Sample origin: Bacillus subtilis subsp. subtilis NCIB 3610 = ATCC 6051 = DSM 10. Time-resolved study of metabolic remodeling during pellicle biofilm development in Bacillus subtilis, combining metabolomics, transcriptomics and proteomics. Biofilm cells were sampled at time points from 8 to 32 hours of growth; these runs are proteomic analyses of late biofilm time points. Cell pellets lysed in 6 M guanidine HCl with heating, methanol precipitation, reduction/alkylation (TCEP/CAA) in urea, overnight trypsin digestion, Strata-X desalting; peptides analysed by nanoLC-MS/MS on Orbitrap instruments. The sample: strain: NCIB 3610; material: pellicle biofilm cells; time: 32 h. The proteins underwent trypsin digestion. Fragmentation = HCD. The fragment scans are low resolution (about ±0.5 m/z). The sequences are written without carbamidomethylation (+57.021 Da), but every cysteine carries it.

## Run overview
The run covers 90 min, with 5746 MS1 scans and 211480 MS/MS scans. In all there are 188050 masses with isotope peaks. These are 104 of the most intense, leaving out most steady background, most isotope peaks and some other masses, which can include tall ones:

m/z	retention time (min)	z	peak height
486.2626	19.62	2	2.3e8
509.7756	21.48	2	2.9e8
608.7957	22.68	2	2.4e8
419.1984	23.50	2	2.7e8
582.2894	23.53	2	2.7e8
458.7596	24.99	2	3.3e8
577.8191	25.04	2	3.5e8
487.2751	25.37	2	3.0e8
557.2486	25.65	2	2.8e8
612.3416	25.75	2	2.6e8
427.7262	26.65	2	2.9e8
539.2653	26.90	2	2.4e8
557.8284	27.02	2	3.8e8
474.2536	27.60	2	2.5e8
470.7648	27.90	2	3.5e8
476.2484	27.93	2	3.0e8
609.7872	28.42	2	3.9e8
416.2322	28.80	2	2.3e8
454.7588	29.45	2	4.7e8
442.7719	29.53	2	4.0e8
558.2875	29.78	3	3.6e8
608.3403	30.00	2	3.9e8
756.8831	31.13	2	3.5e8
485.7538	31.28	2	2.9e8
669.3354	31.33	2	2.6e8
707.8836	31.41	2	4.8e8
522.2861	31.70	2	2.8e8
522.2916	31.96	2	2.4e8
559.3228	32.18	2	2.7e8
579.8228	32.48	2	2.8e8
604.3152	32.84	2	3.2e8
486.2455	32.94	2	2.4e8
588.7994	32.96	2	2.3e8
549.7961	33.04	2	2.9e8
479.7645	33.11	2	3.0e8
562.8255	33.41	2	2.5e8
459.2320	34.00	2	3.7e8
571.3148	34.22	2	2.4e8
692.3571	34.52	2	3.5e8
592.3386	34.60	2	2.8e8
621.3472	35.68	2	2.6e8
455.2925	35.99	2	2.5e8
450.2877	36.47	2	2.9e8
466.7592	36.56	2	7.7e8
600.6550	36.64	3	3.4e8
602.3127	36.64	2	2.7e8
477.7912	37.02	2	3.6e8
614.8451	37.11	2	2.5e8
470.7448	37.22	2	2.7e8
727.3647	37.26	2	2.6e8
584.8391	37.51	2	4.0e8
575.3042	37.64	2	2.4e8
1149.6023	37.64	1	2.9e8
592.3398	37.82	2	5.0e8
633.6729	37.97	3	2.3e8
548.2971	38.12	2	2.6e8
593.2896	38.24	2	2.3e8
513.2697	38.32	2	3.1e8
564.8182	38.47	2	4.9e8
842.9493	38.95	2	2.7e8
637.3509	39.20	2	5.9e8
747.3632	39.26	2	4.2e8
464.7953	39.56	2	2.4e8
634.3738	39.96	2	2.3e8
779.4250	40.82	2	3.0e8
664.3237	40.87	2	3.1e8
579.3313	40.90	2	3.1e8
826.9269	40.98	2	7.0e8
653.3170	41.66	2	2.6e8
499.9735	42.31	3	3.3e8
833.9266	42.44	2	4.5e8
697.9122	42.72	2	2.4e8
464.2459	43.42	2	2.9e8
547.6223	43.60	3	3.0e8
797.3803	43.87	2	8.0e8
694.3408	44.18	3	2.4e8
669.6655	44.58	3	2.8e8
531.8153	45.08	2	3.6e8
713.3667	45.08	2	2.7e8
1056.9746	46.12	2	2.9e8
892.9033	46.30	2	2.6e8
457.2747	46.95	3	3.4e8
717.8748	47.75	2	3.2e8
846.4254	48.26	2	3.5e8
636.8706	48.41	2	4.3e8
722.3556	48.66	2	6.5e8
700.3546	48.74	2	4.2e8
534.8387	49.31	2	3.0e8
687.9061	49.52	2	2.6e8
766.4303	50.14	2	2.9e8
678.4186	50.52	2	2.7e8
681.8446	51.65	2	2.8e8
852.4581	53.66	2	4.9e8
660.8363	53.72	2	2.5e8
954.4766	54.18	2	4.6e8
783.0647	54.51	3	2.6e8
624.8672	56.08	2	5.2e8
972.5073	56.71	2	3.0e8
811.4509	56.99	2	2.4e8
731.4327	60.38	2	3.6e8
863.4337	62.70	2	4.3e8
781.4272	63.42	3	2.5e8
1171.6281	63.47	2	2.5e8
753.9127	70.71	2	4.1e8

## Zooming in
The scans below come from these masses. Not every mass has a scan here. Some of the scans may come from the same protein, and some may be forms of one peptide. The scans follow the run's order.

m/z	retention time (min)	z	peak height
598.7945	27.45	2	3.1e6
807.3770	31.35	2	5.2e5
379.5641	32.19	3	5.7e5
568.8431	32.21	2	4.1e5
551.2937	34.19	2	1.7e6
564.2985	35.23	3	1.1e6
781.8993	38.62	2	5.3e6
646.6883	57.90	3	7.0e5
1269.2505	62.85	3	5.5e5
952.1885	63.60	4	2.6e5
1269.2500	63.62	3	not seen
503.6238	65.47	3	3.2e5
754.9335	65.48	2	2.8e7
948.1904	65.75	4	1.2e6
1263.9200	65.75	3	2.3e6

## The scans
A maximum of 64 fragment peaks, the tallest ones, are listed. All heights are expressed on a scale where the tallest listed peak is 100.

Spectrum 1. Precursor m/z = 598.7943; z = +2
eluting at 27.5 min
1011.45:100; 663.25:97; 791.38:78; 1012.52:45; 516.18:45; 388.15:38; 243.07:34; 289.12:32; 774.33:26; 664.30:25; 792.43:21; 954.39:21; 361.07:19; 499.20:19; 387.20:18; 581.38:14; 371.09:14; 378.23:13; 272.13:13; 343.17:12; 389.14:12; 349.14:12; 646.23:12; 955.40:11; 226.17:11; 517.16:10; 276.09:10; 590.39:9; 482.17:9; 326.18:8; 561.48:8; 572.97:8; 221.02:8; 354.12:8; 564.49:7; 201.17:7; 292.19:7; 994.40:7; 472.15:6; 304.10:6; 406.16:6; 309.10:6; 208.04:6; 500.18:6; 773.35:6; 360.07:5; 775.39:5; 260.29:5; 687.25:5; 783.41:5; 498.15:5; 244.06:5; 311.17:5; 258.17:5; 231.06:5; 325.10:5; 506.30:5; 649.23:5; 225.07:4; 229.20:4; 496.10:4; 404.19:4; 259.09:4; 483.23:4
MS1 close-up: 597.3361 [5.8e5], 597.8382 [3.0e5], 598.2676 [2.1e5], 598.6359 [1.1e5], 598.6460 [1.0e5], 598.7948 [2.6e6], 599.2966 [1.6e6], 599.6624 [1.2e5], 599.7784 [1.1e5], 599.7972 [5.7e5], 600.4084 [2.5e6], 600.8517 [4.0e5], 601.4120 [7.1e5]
Assignments:
289.12 → y2
388.15 → y3
516.18 → y4
663.25 → y5
791.38 → y6
954.39 → y7
1011.45 → y8
243.07 → b3
406.16 → b4
272.13 → y2-NH3
371.09 → y3-NH3
498.15 → y4-H2O
499.20 → y4-NH3
646.23 → y5-NH3
773.35 → y6-H2O
774.33 → y6-NH3
225.07 → b3-H2O
500.18 → y4-NH3 isotope
664.30 → y5 isotope
775.39 → y6-NH3 isotope
792.43 → y6 isotope
955.40 → y7 isotope
1012.52 → y8 isotope
Leading candidate: GQGYQFQVNR
Probability correct: 99%
Also possible: none close
From: Uncharacterized transcriptional regulatory protein YvcP (yvcP, O06978)

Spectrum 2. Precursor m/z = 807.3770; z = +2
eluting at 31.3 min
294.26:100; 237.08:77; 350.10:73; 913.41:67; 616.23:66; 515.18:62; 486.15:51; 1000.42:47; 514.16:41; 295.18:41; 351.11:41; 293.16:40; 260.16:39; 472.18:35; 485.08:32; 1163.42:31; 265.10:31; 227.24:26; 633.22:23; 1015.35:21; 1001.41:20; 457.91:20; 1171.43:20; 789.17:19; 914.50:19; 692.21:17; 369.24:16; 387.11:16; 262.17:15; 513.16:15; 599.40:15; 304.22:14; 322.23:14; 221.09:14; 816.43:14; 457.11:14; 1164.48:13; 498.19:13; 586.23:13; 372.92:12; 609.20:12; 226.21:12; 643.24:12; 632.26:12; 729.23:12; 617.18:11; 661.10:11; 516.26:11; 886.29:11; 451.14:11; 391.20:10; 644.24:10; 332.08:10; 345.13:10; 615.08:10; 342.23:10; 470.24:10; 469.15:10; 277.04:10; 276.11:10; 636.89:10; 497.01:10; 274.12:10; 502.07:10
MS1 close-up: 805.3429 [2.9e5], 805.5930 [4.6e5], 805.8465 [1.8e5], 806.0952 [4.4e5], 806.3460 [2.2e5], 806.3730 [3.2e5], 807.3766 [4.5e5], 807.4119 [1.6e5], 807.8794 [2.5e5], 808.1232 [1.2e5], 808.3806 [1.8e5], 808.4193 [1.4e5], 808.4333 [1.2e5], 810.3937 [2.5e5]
Assignments:
262.17 → y2
391.20 → y3
616.23 → y5
729.23 → y6
816.43 → y7
913.41 → y8
1000.42 → y9
1163.42 → y10
265.10 → b2
451.14 → b4
237.08 → a2
586.23 → a5
617.18 → y5 isotope
914.50 → y8 isotope
1001.41 → y9 isotope
1164.48 → y10 isotope
Leading candidate: TYGEYSPSLPQESR
Probability correct: 99%
Also possible: none close
From: Uncharacterized transcriptional regulatory protein YvcP (yvcP, O06978)

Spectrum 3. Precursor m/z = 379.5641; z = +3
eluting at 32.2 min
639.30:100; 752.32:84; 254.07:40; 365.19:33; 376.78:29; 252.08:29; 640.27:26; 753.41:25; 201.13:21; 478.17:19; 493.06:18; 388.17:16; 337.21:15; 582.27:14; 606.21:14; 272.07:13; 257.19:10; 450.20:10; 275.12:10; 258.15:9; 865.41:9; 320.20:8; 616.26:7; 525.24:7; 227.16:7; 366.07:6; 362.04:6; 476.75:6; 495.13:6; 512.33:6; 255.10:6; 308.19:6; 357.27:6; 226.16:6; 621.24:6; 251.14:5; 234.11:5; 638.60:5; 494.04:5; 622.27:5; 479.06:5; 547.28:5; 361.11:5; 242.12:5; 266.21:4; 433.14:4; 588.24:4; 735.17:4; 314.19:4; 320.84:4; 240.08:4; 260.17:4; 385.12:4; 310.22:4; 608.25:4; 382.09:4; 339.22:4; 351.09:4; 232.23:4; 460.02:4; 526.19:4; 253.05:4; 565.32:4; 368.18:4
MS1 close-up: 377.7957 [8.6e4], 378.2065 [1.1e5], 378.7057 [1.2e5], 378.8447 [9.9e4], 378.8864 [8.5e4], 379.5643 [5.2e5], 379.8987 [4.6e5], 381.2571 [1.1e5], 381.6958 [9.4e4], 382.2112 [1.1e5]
Assignments:
275.12 → y2
388.17 → y3
525.24 → y4
582.27 → y5
639.30 → y6
320.20 → y6^2+
752.32 → y7
376.78 → y7^2+
865.41 → y8
476.75 → y9^2+
512.33 → y10^2+
272.07 → b3
385.12 → b4
254.07 → b3-H2O
640.27 → y6 isotope
753.41 → y7 isotope
Leading candidate: IASLLGGHLQK
Probability correct: 99%
Also possible: none close
From: Uncharacterized transcriptional regulatory protein YvcP (yvcP, O06978)

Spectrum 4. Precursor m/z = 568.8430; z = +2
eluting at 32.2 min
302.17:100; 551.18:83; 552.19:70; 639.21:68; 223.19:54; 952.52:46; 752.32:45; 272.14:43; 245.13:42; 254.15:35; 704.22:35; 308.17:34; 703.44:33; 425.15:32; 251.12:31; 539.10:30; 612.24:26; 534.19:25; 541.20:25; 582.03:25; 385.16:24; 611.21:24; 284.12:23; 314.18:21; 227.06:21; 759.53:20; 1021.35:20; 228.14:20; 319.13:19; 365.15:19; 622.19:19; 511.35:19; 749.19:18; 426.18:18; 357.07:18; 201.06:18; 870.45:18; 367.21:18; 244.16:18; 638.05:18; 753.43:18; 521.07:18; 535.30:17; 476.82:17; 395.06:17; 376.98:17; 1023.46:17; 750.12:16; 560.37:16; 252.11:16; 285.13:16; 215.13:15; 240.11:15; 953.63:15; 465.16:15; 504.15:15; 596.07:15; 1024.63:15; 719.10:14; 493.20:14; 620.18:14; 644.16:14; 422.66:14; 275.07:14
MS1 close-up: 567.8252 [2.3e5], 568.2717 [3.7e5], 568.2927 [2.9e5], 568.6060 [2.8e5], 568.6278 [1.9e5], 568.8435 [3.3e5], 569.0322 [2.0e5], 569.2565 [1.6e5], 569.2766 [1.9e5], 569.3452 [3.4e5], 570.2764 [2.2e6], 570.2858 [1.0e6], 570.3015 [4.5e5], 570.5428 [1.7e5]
Same neutral mass as scan 3, at another charge and at about the same time. Shared peaks include scan 3's b3, b4, y2, y6, y7 and y9^2+.
Assignments:
275.07 → y2
639.21 → y6
752.32 → y7
952.52 → y9
476.82 → y9^2+
1023.46 → y10
272.14 → b3
385.16 → b4
612.24 → b7
622.19 → y6-NH3
367.21 → b4-H2O
244.16 → a3
357.07 → a4
753.43 → y7 isotope
953.63 → y9 isotope
Leading candidate: IASLLGGHLQK
Probability correct: 99%
Also possible: none close
From: Uncharacterized transcriptional regulatory protein YvcP (yvcP, O06978)

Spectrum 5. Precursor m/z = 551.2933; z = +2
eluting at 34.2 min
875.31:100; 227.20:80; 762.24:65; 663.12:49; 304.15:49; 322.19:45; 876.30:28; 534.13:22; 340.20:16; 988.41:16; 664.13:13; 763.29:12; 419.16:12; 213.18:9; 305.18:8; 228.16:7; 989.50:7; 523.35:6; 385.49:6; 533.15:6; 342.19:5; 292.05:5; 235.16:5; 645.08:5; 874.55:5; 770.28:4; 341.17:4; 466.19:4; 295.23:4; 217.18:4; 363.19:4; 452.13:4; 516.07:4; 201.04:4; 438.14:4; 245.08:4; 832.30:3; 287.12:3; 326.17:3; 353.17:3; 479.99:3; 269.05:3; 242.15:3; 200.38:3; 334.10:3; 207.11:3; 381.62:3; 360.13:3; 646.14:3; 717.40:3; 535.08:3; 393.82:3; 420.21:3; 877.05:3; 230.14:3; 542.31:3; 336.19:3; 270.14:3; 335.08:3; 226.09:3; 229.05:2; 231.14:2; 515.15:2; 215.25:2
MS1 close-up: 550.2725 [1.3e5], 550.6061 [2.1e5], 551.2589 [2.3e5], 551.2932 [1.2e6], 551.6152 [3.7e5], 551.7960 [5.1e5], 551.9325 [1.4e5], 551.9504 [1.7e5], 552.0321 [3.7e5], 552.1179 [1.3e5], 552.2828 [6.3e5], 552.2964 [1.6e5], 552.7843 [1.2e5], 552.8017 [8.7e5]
Assignments:
304.15 → y2
419.16 → y3
534.13 → y4
663.12 → y5
762.24 → y6
381.62 → y6^2+
875.31 → y7
438.14 → y7^2+
988.41 → y8
227.20 → b2
340.20 → b3
287.12 → y2-NH3
516.07 → y4-H2O
645.08 → y5-H2O
322.19 → b3-H2O
420.21 → y3 isotope
535.08 → y4 isotope
664.13 → y5 isotope
763.29 → y6 isotope
876.30 → y7 isotope
989.50 → y8 isotope
Leading candidate: ILLVEDDER
Probability correct: 99%
Also possible: none close
From: Uncharacterized transcriptional regulatory protein YvcP (yvcP, O06978)

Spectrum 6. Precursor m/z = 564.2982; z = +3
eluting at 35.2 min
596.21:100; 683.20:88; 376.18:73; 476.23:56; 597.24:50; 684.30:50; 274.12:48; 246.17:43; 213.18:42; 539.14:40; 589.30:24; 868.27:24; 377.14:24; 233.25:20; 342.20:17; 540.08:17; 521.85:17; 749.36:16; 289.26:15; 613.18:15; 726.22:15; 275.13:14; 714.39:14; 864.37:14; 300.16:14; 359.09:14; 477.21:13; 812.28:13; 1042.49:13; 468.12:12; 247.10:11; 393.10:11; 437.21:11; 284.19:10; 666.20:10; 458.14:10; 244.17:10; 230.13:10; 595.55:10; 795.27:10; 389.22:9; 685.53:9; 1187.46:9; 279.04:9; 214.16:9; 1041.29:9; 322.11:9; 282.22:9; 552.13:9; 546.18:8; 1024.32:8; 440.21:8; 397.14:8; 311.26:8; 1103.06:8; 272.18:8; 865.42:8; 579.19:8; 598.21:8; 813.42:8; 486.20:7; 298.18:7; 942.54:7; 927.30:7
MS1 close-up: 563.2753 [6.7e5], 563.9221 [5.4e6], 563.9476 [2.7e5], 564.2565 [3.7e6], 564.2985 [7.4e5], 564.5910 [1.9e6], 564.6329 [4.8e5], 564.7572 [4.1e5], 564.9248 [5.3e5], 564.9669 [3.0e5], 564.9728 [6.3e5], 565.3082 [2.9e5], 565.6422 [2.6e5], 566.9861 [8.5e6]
Assignments:
389.22 → y3
476.23 → y4
589.30 → y5
749.36 → y6
864.37 → y7
613.18 → b6
726.22 → b7
942.54 → b9
596.21 → b6-NH3
477.21 → y4 isotope
597.24 → b6-NH3 isotope
865.42 → y7 isotope
Leading candidate: KLENAGLTDCISTIR
Probability correct: 99%
Also possible: none close
From: Uncharacterized transcriptional regulatory protein YvcP (yvcP, O06978)

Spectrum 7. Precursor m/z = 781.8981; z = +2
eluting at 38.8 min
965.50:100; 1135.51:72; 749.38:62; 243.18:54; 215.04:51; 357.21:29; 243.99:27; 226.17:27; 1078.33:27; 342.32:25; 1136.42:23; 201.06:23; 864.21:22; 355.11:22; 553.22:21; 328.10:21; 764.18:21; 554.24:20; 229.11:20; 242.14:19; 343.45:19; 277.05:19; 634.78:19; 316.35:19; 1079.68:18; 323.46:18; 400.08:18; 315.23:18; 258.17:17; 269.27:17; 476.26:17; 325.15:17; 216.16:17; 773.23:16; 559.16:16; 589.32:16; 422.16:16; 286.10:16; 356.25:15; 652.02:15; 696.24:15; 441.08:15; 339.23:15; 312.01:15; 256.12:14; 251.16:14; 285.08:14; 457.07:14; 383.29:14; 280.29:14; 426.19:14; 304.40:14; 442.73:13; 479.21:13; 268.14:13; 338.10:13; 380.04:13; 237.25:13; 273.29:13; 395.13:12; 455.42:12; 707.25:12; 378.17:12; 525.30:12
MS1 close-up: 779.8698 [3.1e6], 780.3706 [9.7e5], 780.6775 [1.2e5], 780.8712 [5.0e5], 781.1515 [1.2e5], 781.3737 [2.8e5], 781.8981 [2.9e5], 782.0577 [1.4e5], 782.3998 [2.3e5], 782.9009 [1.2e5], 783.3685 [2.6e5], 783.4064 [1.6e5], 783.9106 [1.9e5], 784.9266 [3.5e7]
Relative to scan 6, the neutral mass is about 128.09 Da lighter. Recurring here: scan 6's y4, y5 and y6.
Assignments:
476.26 → y4
589.32 → y5
749.38 → y6
965.50 → y8
1135.51 → y10
243.18 → b2
357.21 → b3
339.23 → b3-H2O
215.04 → a2
1136.42 → y10 isotope
Leading candidate: LENAGLTDCISTIR
Probability correct: 99%
Also possible: none close
From: Uncharacterized transcriptional regulatory protein YvcP (yvcP, O06978)

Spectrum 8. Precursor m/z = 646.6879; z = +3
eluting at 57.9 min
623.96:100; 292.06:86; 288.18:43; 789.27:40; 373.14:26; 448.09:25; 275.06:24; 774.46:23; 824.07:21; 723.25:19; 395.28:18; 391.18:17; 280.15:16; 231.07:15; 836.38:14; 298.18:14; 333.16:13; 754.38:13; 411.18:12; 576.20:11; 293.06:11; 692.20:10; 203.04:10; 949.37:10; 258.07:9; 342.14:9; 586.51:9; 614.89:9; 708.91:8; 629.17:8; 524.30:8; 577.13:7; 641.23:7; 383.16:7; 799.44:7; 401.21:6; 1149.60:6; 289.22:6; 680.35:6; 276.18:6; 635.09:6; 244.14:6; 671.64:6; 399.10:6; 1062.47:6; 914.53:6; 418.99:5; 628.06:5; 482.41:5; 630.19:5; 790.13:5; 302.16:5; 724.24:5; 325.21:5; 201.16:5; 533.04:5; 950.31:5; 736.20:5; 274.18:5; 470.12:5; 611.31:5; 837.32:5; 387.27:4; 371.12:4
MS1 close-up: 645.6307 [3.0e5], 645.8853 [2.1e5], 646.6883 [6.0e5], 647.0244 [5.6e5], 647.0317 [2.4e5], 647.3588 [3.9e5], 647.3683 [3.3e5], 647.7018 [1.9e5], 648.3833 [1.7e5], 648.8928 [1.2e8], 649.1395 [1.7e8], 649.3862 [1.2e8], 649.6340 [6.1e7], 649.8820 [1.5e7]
Assignments:
333.16 → y3
448.09 → y4
576.20 → y5
723.25 → y6
836.38 → y7
949.37 → y8
1062.47 → y9
1149.60 → y10
623.96 → y11^2+
680.35 → y12^2+
708.91 → y13^2+
774.46 → y14^2+
824.07 → y15^2+
292.06 → b2
391.18 → b3
692.20 → b6
789.27 → b7
395.28 → b7^2+
258.07 → y2-H2O
614.89 → y11-H2O^2+
275.06 → b2-NH3
373.14 → b3-H2O
724.24 → y6 isotope
790.13 → b7 isotope
837.32 → y7 isotope
950.31 → y8 isotope
Leading candidate: YQVMGIPSLLIFKN[Deamidated]GEK
Probability correct: 98%
Also possible: none close
From: Thioredoxin-like protein YdbP (ydbP, P96611)

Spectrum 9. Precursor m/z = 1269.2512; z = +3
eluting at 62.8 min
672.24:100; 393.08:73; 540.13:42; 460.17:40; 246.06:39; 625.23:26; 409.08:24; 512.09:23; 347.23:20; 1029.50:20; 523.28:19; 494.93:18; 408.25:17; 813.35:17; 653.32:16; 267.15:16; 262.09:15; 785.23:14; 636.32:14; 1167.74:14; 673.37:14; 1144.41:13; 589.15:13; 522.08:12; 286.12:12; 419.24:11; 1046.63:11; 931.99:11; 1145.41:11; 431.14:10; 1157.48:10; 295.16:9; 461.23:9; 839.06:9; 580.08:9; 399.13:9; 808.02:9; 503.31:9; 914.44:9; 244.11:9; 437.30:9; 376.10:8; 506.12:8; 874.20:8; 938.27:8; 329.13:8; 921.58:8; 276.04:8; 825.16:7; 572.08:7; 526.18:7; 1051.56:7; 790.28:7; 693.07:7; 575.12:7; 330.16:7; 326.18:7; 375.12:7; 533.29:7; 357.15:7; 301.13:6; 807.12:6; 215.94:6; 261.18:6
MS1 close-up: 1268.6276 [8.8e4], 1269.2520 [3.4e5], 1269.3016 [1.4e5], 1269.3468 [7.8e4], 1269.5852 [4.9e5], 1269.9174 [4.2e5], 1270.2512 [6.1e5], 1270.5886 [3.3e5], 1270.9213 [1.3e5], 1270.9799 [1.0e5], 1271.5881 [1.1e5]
Assignments:
276.04 → y2
347.23 → y3
460.17 → y4
575.12 → y5
672.24 → y6
785.23 → y7
914.44 → y8
1029.50 → y9
1157.48 → y10
839.06 → y14^2+
931.99 → y15^2+
1046.63 → y17^2+
1167.74 → y19^2+
262.09 → b2
393.08 → b3
540.13 → b4
653.32 → b5
825.16 → b7
938.27 → b8
1051.56 → b9
329.13 → y3-H2O
244.11 → b2-H2O
375.12 → b3-H2O
376.10 → b3-NH3
522.08 → b4-H2O
625.23 → a5
636.32 → y11^2+ or b5-NH3
461.23 → y4 isotope
673.37 → y6 isotope
Leading candidate: M[Oxidation]NMFIGDILEEYNQNDWYELNKDELPDLAEK
Probability correct: 80%
Also possible: MNM[Oxidation]FIGDILEEYNQNDWYELNKDELPDLAEK 20%
From: Thioredoxin-like protein YdbP (ydbP, P96611)

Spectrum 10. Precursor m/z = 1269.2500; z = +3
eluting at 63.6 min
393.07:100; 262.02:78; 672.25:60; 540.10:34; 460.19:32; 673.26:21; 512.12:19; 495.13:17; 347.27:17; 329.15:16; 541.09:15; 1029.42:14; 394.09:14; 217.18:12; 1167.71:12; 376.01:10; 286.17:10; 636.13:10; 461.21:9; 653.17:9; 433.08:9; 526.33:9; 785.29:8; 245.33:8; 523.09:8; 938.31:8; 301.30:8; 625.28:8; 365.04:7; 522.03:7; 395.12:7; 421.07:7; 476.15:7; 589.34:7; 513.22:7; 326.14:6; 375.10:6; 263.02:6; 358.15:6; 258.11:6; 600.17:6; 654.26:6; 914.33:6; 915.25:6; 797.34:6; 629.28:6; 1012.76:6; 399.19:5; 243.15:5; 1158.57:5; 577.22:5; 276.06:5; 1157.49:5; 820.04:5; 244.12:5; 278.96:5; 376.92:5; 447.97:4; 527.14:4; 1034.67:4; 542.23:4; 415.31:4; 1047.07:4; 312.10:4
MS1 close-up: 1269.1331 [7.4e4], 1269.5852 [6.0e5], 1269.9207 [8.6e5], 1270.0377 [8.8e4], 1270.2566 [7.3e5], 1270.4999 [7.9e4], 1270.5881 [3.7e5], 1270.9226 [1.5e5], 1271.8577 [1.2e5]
Assignments:
276.06 → y2
460.19 → y4
672.25 → y6
785.29 → y7
914.33 → y8
1029.42 → y9
1157.49 → y10
1167.71 → y19^2+
262.02 → b2
393.07 → b3
540.10 → b4
653.17 → b5
938.31 → b8
526.33 → b9^2+
258.11 → y2-H2O
329.15 → y3-H2O
375.10 → b3-H2O
376.01 → b3-NH3
522.03 → b4-H2O
523.09 → b4-NH3
636.13 → b5-NH3
365.04 → a3
512.12 → a4
394.09 → b3 isotope
461.21 → y4 isotope
541.09 → b4 isotope
673.26 → y6 isotope
Leading candidate: M[Oxidation]NMFIGDILEEYNQNDWYELNKDELPDLAEK
Probability correct: 95%
Also possible: none close
From: Thioredoxin-like protein YdbP (ydbP, P96611)

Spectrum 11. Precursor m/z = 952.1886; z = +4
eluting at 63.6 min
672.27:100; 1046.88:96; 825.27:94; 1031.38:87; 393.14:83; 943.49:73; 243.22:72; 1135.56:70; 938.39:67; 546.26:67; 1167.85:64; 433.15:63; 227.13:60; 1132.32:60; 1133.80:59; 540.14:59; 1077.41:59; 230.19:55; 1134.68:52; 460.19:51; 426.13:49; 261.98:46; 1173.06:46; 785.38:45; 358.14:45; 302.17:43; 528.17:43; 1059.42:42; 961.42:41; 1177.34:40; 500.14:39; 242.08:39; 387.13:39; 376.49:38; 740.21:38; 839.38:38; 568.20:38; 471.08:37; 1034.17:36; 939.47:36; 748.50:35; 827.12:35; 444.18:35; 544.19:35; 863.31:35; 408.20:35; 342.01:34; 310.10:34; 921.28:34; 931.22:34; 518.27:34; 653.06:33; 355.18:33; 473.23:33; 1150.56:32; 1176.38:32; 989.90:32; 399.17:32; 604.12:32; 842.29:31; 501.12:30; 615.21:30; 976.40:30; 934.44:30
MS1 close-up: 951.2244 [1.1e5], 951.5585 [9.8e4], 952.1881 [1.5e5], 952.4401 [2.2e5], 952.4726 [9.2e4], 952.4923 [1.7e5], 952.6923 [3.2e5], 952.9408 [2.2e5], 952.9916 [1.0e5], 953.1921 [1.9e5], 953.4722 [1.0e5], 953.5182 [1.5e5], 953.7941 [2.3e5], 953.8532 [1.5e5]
Same neutral mass as scan 10, at another charge and at about the same time. The peaks in common include that scan's b2, b4, b8, y4, y6 and y7.
Assignments:
460.19 → y4
672.27 → y6
785.38 → y7
989.90 → y16^2+
261.98 → b2
540.14 → b4
825.27 → b7
938.39 → b8
393.14 → b3 or y7^2+
939.47 → b8 isotope
Leading candidate: M[Oxidation]NMFIGDILEEYNQNDWYELNKDELPDLAEK
Probability correct: 75%
Also possible: MNM[Oxidation]FIGDILEEYNQNDWYELNKDELPDLAEK 15%
From: Thioredoxin-like protein YdbP (ydbP, P96611)

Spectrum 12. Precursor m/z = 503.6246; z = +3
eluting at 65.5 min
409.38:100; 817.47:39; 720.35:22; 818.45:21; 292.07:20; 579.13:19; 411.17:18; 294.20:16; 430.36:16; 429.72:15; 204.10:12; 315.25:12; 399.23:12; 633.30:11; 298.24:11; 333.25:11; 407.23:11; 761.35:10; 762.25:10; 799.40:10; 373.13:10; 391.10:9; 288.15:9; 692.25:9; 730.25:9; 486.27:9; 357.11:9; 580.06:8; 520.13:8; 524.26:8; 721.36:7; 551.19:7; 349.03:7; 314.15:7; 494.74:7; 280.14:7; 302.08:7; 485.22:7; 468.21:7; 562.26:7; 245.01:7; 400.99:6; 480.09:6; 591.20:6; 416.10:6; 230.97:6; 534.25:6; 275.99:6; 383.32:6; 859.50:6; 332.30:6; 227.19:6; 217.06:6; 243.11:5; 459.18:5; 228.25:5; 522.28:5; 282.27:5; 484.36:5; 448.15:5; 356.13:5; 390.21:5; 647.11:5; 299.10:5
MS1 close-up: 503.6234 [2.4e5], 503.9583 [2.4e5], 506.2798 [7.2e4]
Relative to scan 8, this peptide measures about 429.19 Da lighter. Recurring here: scan 8's b2, b3 and b6. Shifted by that mass: scan 8's y6 to 294.20 (y2 here), y7 to 407.23 (y3 here), y8 to 520.13 (y4 here), y9 to 633.30 (y5 here), y10 to 720.35 (y6 here).
Assignments:
294.20 → y2
407.23 → y3
204.10 → y3^2+
520.13 → y4
633.30 → y5
720.35 → y6
817.47 → y7
409.38 → y7^2+
292.07 → b2
391.10 → b3
522.28 → b4
579.13 → b5
692.25 → b6
799.40 → y7-H2O
373.13 → b3-H2O
429.72 → b8-H2O^2+
486.27 → b9-H2O^2+
580.06 → b5 isotope
721.36 → y6 isotope
818.45 → y7 isotope
Leading candidate: YQVMGIPSLLIFK
Probability correct: 99%
Also possible: none close
From: Thioredoxin-like protein YdbP (ydbP, P96611)

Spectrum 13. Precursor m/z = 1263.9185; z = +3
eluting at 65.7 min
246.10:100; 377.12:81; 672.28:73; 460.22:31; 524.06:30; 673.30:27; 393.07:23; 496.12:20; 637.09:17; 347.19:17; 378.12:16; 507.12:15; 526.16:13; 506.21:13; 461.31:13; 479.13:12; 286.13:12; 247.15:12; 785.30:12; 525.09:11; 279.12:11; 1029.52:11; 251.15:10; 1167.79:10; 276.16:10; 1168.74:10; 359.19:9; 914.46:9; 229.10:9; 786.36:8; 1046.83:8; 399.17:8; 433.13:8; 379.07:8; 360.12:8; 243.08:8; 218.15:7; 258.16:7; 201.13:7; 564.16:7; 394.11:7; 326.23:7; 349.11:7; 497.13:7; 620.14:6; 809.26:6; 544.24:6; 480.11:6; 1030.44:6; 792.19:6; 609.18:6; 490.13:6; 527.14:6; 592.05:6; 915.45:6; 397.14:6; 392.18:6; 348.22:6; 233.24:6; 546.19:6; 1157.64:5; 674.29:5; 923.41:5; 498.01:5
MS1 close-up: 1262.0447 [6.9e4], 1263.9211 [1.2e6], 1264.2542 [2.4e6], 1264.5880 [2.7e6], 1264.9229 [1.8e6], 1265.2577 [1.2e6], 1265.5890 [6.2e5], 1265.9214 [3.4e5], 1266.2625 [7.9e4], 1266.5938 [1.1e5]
Compared with scan 10, the neutral mass is about 15.99 Da lighter. Recurring here: that scan's y2, y4, y6, y7, y8, y9, y10 and y19^2+. Moved by the same mass: that scan's b2 to 246.10, b3 to 377.12, b4 to 524.06.
Assignments:
276.16 → y2
347.19 → y3
460.22 → y4
672.28 → y6
785.30 → y7
914.46 → y8
1029.52 → y9
1157.64 → y10
1046.83 → y17^2+
1167.79 → y19^2+
246.10 → b2
377.12 → b3
524.06 → b4
809.26 → b7
258.16 → y2-H2O
229.10 → b2-NH3
507.12 → b4-NH3
620.14 → b5-NH3
792.19 → b7-NH3
218.15 → a2
349.11 → a3
378.12 → b3 isotope
461.31 → y4 isotope
525.09 → b4 isotope
673.30 → y6 isotope
915.45 → y8 isotope
1030.44 → y9 isotope
Leading candidate: MNMFIGDILEEYNQNDWYELNKDELPDLAEK
Probability correct: 99%
Also possible: none close
From: Thioredoxin-like protein YdbP (ydbP, P96611)

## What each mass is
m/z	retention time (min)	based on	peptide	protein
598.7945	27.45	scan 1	GQGYQFQVNR	yvcP
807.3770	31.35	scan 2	TYGEYSPSLPQESR	yvcP
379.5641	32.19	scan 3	IASLLGGHLQK	yvcP
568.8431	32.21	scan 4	IASLLGGHLQK	yvcP
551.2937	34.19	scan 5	ILLVEDDER	yvcP
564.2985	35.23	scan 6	KLENAGLTDCISTIR	yvcP
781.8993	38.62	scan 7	LENAGLTDCISTIR	yvcP
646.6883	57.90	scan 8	YQVMGIPSLLIFKN[Deamidated]GEK	ydbP
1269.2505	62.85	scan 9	M[Oxidation]NMFIGDILEEYNQNDWYELNKDELPDLAEK (site uncertain)	ydbP
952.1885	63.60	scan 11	M[Oxidation]NMFIGDILEEYNQNDWYELNKDELPDLAEK (site uncertain)	ydbP
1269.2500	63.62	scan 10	M[Oxidation]NMFIGDILEEYNQNDWYELNKDELPDLAEK	ydbP
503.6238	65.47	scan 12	YQVMGIPSLLIFK	ydbP
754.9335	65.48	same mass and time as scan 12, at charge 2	YQVMGIPSLLIFK	ydbP
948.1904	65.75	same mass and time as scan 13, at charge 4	MNMFIGDILEEYNQNDWYELNKDELPDLAEK	ydbP
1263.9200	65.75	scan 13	MNMFIGDILEEYNQNDWYELNKDELPDLAEK	ydbP

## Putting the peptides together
- Scans 1, 2, 3, 4, 5, 6 and 7: 6 peptides of Uncharacterized transcriptional regulatory protein YvcP (yvcP, O06978). These scans cover residues 4-23, 119-132 and 207-231 of its 237 residues.
- Scans 8, 9, 10, 11, 12 and 13: 3 peptides of Thioredoxin-like protein YdbP (ydbP, P96611). These scans cover residues 35-82 of its 106 residues.